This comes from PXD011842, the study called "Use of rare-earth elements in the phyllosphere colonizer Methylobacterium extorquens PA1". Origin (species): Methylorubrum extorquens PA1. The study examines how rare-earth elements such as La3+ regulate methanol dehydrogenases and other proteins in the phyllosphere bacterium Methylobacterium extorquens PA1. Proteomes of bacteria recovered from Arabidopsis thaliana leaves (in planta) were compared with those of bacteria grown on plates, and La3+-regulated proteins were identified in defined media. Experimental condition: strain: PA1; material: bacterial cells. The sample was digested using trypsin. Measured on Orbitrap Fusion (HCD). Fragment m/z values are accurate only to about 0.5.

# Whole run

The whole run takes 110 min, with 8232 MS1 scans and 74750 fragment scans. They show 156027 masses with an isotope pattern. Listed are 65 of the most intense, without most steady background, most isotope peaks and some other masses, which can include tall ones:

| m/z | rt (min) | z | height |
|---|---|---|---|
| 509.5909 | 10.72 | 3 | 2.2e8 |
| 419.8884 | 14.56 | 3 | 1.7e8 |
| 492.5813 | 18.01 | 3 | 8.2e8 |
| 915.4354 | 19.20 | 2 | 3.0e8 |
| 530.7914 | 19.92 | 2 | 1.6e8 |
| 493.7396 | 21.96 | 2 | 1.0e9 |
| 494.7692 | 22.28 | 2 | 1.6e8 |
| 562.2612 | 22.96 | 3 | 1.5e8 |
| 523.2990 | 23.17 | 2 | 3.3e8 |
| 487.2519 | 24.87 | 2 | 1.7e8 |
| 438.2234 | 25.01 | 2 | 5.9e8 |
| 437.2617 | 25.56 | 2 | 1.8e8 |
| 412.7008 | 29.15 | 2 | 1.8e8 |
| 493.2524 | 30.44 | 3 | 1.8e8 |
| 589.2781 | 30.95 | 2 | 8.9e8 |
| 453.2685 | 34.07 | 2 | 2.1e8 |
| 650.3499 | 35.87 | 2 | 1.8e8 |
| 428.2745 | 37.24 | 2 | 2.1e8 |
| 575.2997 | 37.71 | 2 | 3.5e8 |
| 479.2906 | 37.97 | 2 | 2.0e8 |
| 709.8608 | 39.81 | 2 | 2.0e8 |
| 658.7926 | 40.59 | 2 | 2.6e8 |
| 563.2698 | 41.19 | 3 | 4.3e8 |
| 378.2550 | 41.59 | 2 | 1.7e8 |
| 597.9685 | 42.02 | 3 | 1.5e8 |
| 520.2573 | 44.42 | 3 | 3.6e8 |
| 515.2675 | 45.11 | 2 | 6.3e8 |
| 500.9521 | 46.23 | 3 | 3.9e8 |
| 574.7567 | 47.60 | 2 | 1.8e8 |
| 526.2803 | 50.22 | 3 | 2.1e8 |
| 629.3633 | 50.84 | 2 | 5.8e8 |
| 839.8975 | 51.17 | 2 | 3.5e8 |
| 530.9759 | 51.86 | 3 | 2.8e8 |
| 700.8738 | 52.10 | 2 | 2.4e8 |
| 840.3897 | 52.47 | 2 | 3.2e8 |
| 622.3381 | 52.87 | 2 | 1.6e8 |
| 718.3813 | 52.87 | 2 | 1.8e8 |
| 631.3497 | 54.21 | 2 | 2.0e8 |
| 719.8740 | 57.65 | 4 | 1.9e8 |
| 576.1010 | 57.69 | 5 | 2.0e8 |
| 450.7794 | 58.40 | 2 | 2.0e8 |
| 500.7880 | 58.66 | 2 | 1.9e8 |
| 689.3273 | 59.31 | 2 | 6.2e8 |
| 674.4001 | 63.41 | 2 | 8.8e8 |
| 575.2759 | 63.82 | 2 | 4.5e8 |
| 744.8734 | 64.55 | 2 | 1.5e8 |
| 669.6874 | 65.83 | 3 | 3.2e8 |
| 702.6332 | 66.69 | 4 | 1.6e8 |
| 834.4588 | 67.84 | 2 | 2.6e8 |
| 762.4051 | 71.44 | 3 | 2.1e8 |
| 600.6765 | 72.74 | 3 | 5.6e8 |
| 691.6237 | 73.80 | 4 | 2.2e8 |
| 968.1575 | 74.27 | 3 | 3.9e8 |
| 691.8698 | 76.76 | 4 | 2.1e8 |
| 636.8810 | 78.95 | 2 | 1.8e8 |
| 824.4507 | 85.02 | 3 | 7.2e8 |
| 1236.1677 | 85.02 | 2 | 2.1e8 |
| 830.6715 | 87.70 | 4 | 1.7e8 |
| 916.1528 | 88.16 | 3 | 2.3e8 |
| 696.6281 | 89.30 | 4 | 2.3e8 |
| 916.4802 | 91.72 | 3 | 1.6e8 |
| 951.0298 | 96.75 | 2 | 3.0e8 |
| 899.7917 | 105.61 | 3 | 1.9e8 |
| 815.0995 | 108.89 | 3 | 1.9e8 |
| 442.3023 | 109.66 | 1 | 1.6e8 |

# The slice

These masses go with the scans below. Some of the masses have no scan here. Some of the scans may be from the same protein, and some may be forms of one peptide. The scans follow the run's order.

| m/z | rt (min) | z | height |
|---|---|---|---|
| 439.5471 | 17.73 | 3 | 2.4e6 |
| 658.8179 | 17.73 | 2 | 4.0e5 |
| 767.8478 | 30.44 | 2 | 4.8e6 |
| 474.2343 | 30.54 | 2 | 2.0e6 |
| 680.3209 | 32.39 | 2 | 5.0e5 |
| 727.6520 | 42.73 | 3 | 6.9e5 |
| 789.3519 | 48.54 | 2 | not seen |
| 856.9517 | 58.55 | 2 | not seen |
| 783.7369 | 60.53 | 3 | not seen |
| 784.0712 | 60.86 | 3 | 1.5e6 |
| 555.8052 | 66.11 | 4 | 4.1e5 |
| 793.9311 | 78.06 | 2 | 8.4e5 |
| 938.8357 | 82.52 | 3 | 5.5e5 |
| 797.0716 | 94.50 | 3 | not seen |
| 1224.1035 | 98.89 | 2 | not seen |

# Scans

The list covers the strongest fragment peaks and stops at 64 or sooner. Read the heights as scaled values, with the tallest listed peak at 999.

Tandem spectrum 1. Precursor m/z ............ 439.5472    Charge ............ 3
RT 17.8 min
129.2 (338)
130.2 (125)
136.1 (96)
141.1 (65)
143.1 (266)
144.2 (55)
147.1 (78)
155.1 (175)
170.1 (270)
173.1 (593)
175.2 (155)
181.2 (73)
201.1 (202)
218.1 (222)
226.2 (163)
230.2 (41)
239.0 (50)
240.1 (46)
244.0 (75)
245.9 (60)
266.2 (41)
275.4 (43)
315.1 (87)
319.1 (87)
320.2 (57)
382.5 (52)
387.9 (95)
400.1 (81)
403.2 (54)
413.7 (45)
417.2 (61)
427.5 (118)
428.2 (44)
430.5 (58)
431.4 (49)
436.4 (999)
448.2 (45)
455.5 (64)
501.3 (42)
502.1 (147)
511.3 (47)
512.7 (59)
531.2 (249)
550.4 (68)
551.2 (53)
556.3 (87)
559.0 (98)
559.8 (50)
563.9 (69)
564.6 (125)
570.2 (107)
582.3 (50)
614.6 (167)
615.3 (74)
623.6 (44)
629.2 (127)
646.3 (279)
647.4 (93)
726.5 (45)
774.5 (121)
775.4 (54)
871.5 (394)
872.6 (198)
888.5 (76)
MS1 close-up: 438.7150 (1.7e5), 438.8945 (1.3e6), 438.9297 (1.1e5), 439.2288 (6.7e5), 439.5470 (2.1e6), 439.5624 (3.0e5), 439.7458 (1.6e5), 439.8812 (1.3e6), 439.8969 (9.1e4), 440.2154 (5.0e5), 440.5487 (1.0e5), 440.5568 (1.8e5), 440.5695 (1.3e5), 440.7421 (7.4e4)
Interpretation: AENMPKDNIER
Reliability: 0.99
Protein: Probable transcriptional regulatory protein Mchl_0946 (Mchl_0946, B7L273, Methylorubrum extorquens)
Annotated peaks: a2 = 173.1 | y1 = 175.2 | b2 = 201.1 | y4^2+ = 266.2 | b3 = 315.1 | y6^2+ = 387.9 | y3 = 417.2 | y7-18^2+ = 427.5 | b4-18 = 428.2 | y7^2+ = 436.4 | y8^2+ = 502.1 | y4 = 531.2 | y9^2+ = 559.0 | y5 = 646.3 | y5 M+1 = 647.4 | y6 = 774.5 | y6 M+1 = 775.4 | y7 = 871.5 | y7 M+1 = 872.6

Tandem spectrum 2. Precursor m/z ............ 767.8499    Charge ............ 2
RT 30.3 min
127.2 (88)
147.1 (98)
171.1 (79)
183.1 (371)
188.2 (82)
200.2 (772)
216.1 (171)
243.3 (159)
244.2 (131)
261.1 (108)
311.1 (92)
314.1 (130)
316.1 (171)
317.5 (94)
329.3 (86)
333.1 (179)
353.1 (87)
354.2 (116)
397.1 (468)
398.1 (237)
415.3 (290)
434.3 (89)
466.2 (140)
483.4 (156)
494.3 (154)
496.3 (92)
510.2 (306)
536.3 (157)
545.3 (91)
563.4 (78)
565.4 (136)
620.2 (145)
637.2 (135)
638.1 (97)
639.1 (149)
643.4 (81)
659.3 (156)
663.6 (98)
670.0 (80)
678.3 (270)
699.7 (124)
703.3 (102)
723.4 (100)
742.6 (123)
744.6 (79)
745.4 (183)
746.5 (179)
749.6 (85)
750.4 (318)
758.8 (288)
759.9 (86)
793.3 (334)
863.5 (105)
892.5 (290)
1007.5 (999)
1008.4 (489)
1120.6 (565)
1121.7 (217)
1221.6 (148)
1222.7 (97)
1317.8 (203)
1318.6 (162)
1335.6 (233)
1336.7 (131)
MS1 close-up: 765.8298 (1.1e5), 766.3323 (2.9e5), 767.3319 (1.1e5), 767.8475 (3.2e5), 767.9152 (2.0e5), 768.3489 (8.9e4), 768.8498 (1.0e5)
Interpretation: AQNTIDVDDETGEK
Reliability: 0.99
Protein: Probable transcriptional regulatory protein Mchl_0946 (Mchl_0946, B7L273, Methylorubrum extorquens)
Annotated peaks: y1 = 147.1 | b2-17 = 183.1 | b2 = 200.2 | b3 = 314.1 | y3 = 333.1 | y7^2+ or b4-18 = 397.1 | b4 = 415.3 | y4 = 434.3 | b5-18 = 510.2 | y5-18 = 545.3 | y5 = 563.4 | b6 = 643.4 | y6 = 678.3 | prec-18^2+ = 758.8 | y7 = 793.3 | y8 = 892.5 | y9 = 1007.5 | y9 M+1 = 1008.4 | y10 = 1120.6 | y10 M+1 = 1121.7 | y11 = 1221.6 | y11 M+1 = 1222.7 | y12 = 1335.6 | y12 M+1 = 1336.7

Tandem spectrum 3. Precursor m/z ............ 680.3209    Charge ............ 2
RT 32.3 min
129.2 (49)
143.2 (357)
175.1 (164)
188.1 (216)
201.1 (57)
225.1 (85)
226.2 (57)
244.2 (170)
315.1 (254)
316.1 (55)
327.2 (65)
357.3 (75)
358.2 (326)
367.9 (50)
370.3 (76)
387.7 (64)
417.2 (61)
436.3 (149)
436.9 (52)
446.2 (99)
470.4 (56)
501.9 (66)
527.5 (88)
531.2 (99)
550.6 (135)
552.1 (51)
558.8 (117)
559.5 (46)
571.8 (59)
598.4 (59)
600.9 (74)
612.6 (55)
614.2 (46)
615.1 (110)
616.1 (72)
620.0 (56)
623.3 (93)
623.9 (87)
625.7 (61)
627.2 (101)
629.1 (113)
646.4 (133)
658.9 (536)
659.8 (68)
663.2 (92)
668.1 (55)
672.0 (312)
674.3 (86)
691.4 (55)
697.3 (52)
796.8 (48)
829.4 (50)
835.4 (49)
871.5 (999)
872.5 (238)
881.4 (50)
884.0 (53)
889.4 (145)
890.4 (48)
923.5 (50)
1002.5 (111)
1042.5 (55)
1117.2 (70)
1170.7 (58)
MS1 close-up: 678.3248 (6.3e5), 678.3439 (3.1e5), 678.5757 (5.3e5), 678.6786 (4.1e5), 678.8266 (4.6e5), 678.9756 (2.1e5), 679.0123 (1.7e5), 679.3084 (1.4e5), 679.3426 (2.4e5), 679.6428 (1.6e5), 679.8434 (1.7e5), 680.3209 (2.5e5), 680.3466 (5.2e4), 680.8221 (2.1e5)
Against scan 1, the neutral mass is about 43.01 Da heavier. The peaks in common include scan 1's y3, y4, y5, y6^2+, y7, y7^2+, y8^2+ and y9^2+. Moved by the same mass: scan 1's b2 to 244.2, b3 to 358.2.
Interpretation: [Carbamyl]-AENMPKDNIER
Reliability: 0.85
Protein: Probable transcriptional regulatory protein Mchl_0946 (Mchl_0946, B7L273, Methylorubrum extorquens)
Annotated peaks: y1 = 175.1 | b2 = 244.2 | b3 = 358.2 | y6^2+ = 387.7 | y3 = 417.2 | y7^2+ = 436.3 | y8^2+ = 501.9 | y4 = 531.2 | y9^2+ = 558.8 | y10^2+ = 623.3 | y5 = 646.4 | b6-17 = 697.3 | b7 = 829.4 | y7 = 871.5 | y7 M+1 = 872.5 | y8 = 1002.5

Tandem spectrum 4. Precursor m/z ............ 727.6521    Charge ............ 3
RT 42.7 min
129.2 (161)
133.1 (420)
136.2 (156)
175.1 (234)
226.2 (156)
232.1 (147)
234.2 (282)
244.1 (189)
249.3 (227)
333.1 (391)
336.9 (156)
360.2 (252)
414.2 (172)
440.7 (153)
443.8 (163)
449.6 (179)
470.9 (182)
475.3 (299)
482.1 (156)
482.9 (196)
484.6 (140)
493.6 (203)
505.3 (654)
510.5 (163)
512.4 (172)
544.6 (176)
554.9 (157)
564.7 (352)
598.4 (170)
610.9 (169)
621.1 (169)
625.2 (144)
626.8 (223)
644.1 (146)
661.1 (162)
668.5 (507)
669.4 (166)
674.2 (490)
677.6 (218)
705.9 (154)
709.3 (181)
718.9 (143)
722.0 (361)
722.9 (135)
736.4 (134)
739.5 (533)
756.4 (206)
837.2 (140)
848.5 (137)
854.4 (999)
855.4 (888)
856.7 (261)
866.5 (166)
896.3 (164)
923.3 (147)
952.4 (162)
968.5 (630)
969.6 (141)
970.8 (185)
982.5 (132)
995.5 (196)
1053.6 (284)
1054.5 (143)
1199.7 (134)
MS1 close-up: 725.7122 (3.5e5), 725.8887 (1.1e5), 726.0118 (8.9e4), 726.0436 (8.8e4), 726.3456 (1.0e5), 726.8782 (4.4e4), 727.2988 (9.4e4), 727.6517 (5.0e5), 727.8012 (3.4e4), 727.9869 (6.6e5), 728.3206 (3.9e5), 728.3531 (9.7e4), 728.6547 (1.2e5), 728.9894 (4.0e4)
Interpretation: SDTEGHEVIC[Carbamidomethyl]AQDAYGDVSK
Reliability: 0.99
Protein: Probable transcriptional regulatory protein Mchl_0946 (Mchl_0946, B7L273, Methylorubrum extorquens)
Annotated peaks: y1-18 = 129.2 | immonium Y = 136.2 | a2 = 175.1 | y2 = 234.2 | y3 = 333.1 | y5 = 505.3 | b10^2+ or y15^3+ = 564.7 | y6 = 668.5 | y6 M+1 = 669.4 | y7 = 739.5 | b7 = 756.4 | y8 = 854.4 | b9 = 968.5 | b9 M+1 = 969.6 | y9 = 982.5 | y10 = 1053.6 | y10 M+1 = 1054.5 | b11 = 1199.7

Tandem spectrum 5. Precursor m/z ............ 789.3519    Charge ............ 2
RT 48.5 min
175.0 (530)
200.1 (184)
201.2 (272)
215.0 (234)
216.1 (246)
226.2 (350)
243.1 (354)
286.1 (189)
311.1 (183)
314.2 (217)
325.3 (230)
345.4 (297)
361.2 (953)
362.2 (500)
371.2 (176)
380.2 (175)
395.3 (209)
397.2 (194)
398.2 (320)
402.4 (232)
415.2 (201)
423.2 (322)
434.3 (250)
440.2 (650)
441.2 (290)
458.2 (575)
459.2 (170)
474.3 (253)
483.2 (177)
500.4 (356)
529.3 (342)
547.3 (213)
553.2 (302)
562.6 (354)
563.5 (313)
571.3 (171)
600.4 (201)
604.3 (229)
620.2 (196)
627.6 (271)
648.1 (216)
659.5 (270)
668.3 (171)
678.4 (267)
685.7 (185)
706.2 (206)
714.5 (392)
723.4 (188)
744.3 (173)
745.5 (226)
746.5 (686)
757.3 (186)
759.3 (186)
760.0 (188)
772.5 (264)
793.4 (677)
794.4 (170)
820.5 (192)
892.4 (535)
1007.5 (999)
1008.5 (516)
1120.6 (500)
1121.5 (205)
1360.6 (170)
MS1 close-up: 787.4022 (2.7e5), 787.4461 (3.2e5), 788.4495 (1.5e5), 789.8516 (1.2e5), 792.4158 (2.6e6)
Relative to scan 2, this peptide measures about 43.00 Da heavier. The peaks in common include scan 2's y4, y6, y7, y8, y9 and y10. Moved by the same mass: that scan's b2 to 243.1, b4 to 458.2.
Interpretation: [Carbamyl]-AQNTIDVDDETGEK
Reliability: 0.80
Protein: Probable transcriptional regulatory protein Mchl_0946 (Mchl_0946, B7L273, Methylorubrum extorquens), if the peptide is right
Annotated peaks: a2 = 215.0 | b2-17 = 226.2 | b2 = 243.1 | y7^2+ = 397.2 | y4 = 434.3 | b4-18 = 440.2 | b4 = 458.2 | b4 M+1 = 459.2 | b5-18 = 553.2 | b5 = 571.3 | b6-18 or y12^2+ = 668.3 | y6 = 678.4 | y7 = 793.4 | y7 M+1 = 794.4 | y8 = 892.4 | y9 = 1007.5 | y9 M+1 = 1008.5 | y10 = 1120.6 | y10 M+1 = 1121.5

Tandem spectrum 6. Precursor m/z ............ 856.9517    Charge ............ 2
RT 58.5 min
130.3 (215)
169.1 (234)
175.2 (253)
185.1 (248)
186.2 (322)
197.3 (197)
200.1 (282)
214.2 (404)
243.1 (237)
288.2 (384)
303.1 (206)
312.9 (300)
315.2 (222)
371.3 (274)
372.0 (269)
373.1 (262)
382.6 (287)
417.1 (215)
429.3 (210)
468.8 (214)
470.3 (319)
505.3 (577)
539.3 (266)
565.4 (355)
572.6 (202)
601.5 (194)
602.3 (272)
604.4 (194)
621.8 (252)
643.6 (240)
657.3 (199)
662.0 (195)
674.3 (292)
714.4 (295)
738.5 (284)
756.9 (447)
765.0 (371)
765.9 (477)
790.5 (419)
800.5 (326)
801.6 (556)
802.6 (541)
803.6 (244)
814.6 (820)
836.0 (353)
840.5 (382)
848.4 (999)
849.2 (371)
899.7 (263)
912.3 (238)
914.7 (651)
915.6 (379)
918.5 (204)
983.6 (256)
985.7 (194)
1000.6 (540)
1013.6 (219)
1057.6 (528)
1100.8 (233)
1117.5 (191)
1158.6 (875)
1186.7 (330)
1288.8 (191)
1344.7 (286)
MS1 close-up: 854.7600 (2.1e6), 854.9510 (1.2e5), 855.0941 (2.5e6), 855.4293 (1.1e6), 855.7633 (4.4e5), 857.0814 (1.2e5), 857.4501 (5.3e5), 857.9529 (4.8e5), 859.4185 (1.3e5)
Interpretation: QIEDQNALSINQALR
Reliability: 0.99
Protein: Putative TonB-dependent siderophore receptor (TK0001_1338, A0A2N9ALA0, Methylorubrum extorquens)
Annotated peaks: y1 = 175.2 | a2 = 214.2 | y2 = 288.2 | b3 = 371.3 | y5 = 601.5 | y6 = 714.4 | y7 = 801.6 | prec-18^2+ = 848.4 | b8 = 912.3 | y8 = 914.7 | y8 M+1 = 915.6 | y9 = 985.7

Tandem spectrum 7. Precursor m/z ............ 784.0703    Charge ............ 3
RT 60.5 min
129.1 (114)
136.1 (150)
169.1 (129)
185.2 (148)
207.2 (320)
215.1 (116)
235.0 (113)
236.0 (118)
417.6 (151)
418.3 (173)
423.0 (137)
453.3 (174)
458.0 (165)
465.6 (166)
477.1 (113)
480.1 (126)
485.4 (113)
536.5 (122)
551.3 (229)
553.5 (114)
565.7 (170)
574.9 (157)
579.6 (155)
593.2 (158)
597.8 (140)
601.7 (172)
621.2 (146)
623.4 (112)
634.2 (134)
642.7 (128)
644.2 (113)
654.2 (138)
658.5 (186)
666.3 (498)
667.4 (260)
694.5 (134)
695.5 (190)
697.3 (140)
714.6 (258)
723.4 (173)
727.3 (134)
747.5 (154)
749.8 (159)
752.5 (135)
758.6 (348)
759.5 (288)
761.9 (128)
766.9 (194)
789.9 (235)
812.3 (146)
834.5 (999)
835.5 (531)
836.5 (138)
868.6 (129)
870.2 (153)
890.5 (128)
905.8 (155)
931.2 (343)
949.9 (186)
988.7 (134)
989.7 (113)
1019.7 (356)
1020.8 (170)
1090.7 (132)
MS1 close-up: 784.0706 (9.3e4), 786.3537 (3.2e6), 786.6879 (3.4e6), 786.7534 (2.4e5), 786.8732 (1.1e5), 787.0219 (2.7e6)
Interpretation: SFAAGRPSTLTLQNAPADAFTGR picked at isotope +1
Reliability: 0.75
Protein: Putative TonB-dependent siderophore receptor (TK0001_1338, A0A2N9ALA0, Methylorubrum extorquens), if the peptide is right
Annotated peaks: a2 = 207.2 | y2-17 = 215.1 | b2 = 235.0 | b11-18^2+ = 536.5 | y5 = 551.3 | y6 = 666.3 | y6 M+1 = 667.4 | b15^2+ = 758.6 | y8 = 834.5 | y8 M+1 = 835.5 | b10 = 988.7 | y10 = 1019.7 | y10 M+1 = 1020.8

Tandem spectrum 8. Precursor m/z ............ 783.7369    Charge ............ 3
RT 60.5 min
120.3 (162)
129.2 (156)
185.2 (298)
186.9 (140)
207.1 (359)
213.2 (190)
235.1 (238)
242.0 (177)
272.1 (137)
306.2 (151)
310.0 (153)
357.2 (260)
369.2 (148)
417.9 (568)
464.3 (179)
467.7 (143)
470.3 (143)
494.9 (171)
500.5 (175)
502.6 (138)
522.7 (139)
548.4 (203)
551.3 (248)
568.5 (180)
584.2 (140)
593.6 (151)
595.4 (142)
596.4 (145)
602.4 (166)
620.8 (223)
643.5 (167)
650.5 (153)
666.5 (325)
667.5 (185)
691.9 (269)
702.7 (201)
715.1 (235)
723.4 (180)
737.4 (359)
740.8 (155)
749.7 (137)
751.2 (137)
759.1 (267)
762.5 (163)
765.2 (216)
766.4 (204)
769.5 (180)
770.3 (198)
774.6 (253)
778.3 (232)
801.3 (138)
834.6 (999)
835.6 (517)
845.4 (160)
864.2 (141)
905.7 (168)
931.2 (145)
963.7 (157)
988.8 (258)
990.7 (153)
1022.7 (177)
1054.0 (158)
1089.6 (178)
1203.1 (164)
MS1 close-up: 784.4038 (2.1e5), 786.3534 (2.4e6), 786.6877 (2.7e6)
Interpretation: SFAAGRPSTLTLQNAPADAFTGR
Reliability: 0.98
Protein: Putative TonB-dependent siderophore receptor (TK0001_1338, A0A2N9ALA0, Methylorubrum extorquens)
Annotated peaks: immonium F = 120.3 | a2 = 207.1 | b2 = 235.1 | b3 = 306.2 | y8^2+ = 417.9 | b10^2+ = 494.9 | y5 = 551.3 | y6 = 666.5 | y6 M+1 = 667.5 | y7 = 737.4 | b8 = 774.6 | y8 = 834.6 | y8 M+1 = 835.6 | y9 = 905.7 | b10 = 988.8 | y20^2+ = 1022.7 | b11 = 1089.6

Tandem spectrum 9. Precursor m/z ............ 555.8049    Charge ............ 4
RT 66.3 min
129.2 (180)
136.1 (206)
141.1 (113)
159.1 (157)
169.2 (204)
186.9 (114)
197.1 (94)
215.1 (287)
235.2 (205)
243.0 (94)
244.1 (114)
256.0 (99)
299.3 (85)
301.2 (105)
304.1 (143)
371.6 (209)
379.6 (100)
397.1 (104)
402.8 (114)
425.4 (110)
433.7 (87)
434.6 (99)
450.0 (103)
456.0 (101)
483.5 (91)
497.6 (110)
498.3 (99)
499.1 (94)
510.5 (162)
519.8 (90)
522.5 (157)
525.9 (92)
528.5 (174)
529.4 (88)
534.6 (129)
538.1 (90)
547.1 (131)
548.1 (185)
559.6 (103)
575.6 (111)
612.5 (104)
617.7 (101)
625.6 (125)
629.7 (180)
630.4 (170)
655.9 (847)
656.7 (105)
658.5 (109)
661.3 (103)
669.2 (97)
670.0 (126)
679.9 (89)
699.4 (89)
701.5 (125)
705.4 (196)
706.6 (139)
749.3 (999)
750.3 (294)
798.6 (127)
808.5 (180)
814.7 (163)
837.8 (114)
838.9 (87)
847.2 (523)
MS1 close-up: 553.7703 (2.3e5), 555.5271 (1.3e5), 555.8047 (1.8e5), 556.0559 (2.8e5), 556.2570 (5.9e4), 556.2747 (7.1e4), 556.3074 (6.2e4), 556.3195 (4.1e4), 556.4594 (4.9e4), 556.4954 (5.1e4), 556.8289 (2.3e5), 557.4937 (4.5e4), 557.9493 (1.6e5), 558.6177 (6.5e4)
Interpretation: IEATLPVSVSEVVAERDHLR
Reliability: 0.99
Protein: Chromosome segregation ATPase (TK0001_4187, A0A2N9ATW5, Methylorubrum extorquens)
Annotated peaks: a2 = 215.1 | b2 = 243.0 | y3 = 425.4 | y10^2+ = 612.5 | y11^2+ = 655.9 | y12^2+ = 705.4 | y13^2+ = 749.3 | y14^2+ = 798.6 | y15^2+ = 847.2

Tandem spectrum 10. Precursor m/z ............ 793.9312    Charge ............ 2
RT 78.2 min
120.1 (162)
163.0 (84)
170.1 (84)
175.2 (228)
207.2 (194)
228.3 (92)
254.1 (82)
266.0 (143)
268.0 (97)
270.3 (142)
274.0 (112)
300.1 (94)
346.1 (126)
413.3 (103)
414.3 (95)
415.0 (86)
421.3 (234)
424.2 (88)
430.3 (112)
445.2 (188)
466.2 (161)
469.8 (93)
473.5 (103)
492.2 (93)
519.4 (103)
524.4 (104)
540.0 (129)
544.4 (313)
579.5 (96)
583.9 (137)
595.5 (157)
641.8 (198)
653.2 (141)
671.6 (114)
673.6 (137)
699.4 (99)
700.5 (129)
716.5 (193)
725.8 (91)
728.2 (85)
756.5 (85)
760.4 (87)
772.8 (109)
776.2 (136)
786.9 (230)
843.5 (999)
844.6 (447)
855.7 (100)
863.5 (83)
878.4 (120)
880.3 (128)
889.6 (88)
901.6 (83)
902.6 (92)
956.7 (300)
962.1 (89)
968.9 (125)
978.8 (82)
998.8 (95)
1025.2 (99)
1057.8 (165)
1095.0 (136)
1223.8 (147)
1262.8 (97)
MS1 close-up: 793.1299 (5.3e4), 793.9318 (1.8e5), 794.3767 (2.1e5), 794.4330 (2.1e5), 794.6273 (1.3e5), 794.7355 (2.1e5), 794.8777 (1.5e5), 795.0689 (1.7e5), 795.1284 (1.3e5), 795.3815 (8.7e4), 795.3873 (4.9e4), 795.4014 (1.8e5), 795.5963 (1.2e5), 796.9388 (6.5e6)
Interpretation: FSEGPLLGLEVGGGVR
Reliability: 0.99
Protein: Putative TonB-dependent siderophore receptor (TK0001_1338, A0A2N9ALA0, Methylorubrum extorquens)
Annotated peaks: y1 = 175.2 | a2 = 207.2 | b4 = 421.3 | y5 = 445.2 | y6 = 544.4 | a7 = 716.5 | y9 = 843.5 | y9 M+1 = 844.6 | y10 = 956.7 | y13 = 1223.8

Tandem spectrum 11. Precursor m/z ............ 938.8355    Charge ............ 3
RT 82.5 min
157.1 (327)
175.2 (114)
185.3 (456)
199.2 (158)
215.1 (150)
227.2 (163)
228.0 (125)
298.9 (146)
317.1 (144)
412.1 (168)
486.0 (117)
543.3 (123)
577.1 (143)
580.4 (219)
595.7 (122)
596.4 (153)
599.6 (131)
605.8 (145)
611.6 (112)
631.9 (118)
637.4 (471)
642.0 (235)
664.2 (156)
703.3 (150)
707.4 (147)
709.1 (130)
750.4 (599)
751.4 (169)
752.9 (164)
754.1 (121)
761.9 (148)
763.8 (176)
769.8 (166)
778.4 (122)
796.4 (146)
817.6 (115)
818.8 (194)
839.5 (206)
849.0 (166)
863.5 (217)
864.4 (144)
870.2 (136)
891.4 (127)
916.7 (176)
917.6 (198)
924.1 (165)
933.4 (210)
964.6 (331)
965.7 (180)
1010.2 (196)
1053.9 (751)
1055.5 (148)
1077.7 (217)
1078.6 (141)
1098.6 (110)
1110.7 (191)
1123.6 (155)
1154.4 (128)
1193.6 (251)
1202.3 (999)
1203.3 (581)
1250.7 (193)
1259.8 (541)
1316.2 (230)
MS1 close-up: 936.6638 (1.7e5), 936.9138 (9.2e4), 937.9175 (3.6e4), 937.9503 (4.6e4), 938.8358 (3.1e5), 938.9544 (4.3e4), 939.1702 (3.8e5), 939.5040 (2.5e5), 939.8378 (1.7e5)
Interpretation: ALINPSLSWRPSADTQLTIIGNYQR
Reliability: 0.99
Protein: Putative TonB-dependent siderophore receptor (TK0001_1338, A0A2N9ALA0, Methylorubrum extorquens)
Annotated peaks: y1-18 or a2 = 157.1 | y1 = 175.2 | b2 = 185.3 | y4 = 580.4 | b6 = 596.4 | y5 = 637.4 | y6 = 750.4 | y6 M+1 = 751.4 | y20^3+ = 769.8 | y7 = 863.5 | y7 M+1 = 864.4 | y8 = 964.6 | y8 M+1 = 965.7 | y17^2+ = 1010.2 | y18^2+ = 1053.9 | y9 = 1077.7 | y9 M+1 = 1078.6 | y21^2+ = 1202.3

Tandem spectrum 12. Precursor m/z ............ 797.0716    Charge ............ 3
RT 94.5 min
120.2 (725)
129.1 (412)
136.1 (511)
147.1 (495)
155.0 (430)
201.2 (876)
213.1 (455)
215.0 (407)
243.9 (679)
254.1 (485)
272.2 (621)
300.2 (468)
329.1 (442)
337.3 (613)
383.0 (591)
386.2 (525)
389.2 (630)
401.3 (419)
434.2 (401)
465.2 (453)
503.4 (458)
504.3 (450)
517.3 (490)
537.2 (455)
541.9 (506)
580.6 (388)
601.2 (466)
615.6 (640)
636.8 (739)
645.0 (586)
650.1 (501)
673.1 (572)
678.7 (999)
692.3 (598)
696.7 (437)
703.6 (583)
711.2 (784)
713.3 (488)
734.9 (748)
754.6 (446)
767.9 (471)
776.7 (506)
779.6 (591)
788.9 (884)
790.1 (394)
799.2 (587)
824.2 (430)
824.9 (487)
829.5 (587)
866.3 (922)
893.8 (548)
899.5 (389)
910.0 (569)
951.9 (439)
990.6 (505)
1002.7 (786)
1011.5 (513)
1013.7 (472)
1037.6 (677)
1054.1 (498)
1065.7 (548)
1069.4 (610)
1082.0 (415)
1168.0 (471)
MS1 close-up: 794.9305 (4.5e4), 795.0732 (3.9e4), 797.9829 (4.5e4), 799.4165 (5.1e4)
Interpretation: no confident match

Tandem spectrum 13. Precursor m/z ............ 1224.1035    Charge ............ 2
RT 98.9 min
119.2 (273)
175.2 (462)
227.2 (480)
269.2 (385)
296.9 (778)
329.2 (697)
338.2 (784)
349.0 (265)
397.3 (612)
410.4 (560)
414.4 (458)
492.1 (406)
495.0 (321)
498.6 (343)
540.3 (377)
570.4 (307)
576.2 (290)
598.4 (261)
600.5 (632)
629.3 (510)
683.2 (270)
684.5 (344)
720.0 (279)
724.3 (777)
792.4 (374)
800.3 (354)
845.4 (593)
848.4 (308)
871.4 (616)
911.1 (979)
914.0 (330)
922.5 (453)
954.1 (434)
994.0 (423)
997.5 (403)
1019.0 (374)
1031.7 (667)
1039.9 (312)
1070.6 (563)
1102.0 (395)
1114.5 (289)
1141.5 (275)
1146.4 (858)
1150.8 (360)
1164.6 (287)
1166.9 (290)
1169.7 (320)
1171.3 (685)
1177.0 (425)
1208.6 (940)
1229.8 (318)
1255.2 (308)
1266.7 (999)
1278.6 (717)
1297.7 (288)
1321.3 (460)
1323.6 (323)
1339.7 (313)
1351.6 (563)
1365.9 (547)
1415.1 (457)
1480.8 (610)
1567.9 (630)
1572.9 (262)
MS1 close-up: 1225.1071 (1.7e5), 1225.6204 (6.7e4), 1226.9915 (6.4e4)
Interpretation: GGVDVGGPIQSDVPWLADQFAYR
Reliability: 0.99
Protein: Putative TonB-dependent siderophore receptor (TK0001_1338, A0A2N9ALA0, Methylorubrum extorquens)
Annotated peaks: y1 = 175.2 | b4 = 329.2 | y2 = 338.2 | y11^2+ = 683.2 | y5 = 684.5 | y14^2+ = 848.4 | b13-17 = 1164.6 | y21^2+ = 1166.9 | y9 = 1169.7 | y10 = 1266.7 | b14 = 1278.6 | y11 = 1365.9 | y12 = 1480.8 | y13 = 1567.9

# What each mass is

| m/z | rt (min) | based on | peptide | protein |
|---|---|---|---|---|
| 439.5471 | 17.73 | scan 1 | AENMPKDNIER | Mchl_0946 |
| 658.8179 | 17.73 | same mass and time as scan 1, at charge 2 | AENMPKDNIER | Mchl_0946 |
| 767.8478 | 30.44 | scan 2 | AQNTIDVDDETGEK | Mchl_0946 |
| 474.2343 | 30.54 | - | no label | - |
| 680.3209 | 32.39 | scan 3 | [Carbamyl]-AENMPKDNIER | Mchl_0946 |
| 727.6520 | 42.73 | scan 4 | SDTEGHEVIC[Carbamidomethyl]AQDAYGDVSK | Mchl_0946 |
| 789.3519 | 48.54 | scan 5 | [Carbamyl]-AQNTIDVDDETGEK (uncertain) | Mchl_0946, if the peptide is right |
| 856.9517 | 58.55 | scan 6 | QIEDQNALSINQALR | Putative TonB-dependent siderophore receptor (A0A2N9ALA0) |
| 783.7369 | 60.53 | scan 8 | SFAAGRPSTLTLQNAPADAFTGR | Putative TonB-dependent siderophore receptor (A0A2N9ALA0) |
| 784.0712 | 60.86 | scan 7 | SFAAGRPSTLTLQNAPADAFTGR picked at isotope +1 (uncertain) | Putative TonB-dependent siderophore receptor (A0A2N9ALA0), if the peptide is right |
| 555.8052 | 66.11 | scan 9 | IEATLPVSVSEVVAERDHLR | Chromosome segregation ATPase (A0A2N9ATW5) |
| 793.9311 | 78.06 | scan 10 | FSEGPLLGLEVGGGVR | Putative TonB-dependent siderophore receptor (A0A2N9ALA0) |
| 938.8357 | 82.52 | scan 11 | ALINPSLSWRPSADTQLTIIGNYQR | Putative TonB-dependent siderophore receptor (A0A2N9ALA0) |
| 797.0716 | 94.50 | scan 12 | no label | - |
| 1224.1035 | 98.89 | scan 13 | GGVDVGGPIQSDVPWLADQFAYR | Putative TonB-dependent siderophore receptor (A0A2N9ALA0) |

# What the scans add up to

- Scans 1, 2, 3 and 4: 3 peptides of Probable transcriptional regulatory protein Mchl_0946 (Mchl_0946, B7L273, Methylorubrum extorquens). These scans cover residues 58-68, 165-184 and 202-215 of its 248 residues. Scan 5 may belong here too.
- Scans 6, 8, 10, 11 and 13: 5 peptides of Putative TonB-dependent siderophore receptor (TK0001_1338, A0A2N9ALA0, Methylorubrum extorquens). These scans cover residues 110-124, 226-248, 268-292, 505-527 and 691-706 of its 785 residues. Scan 7 may belong here too.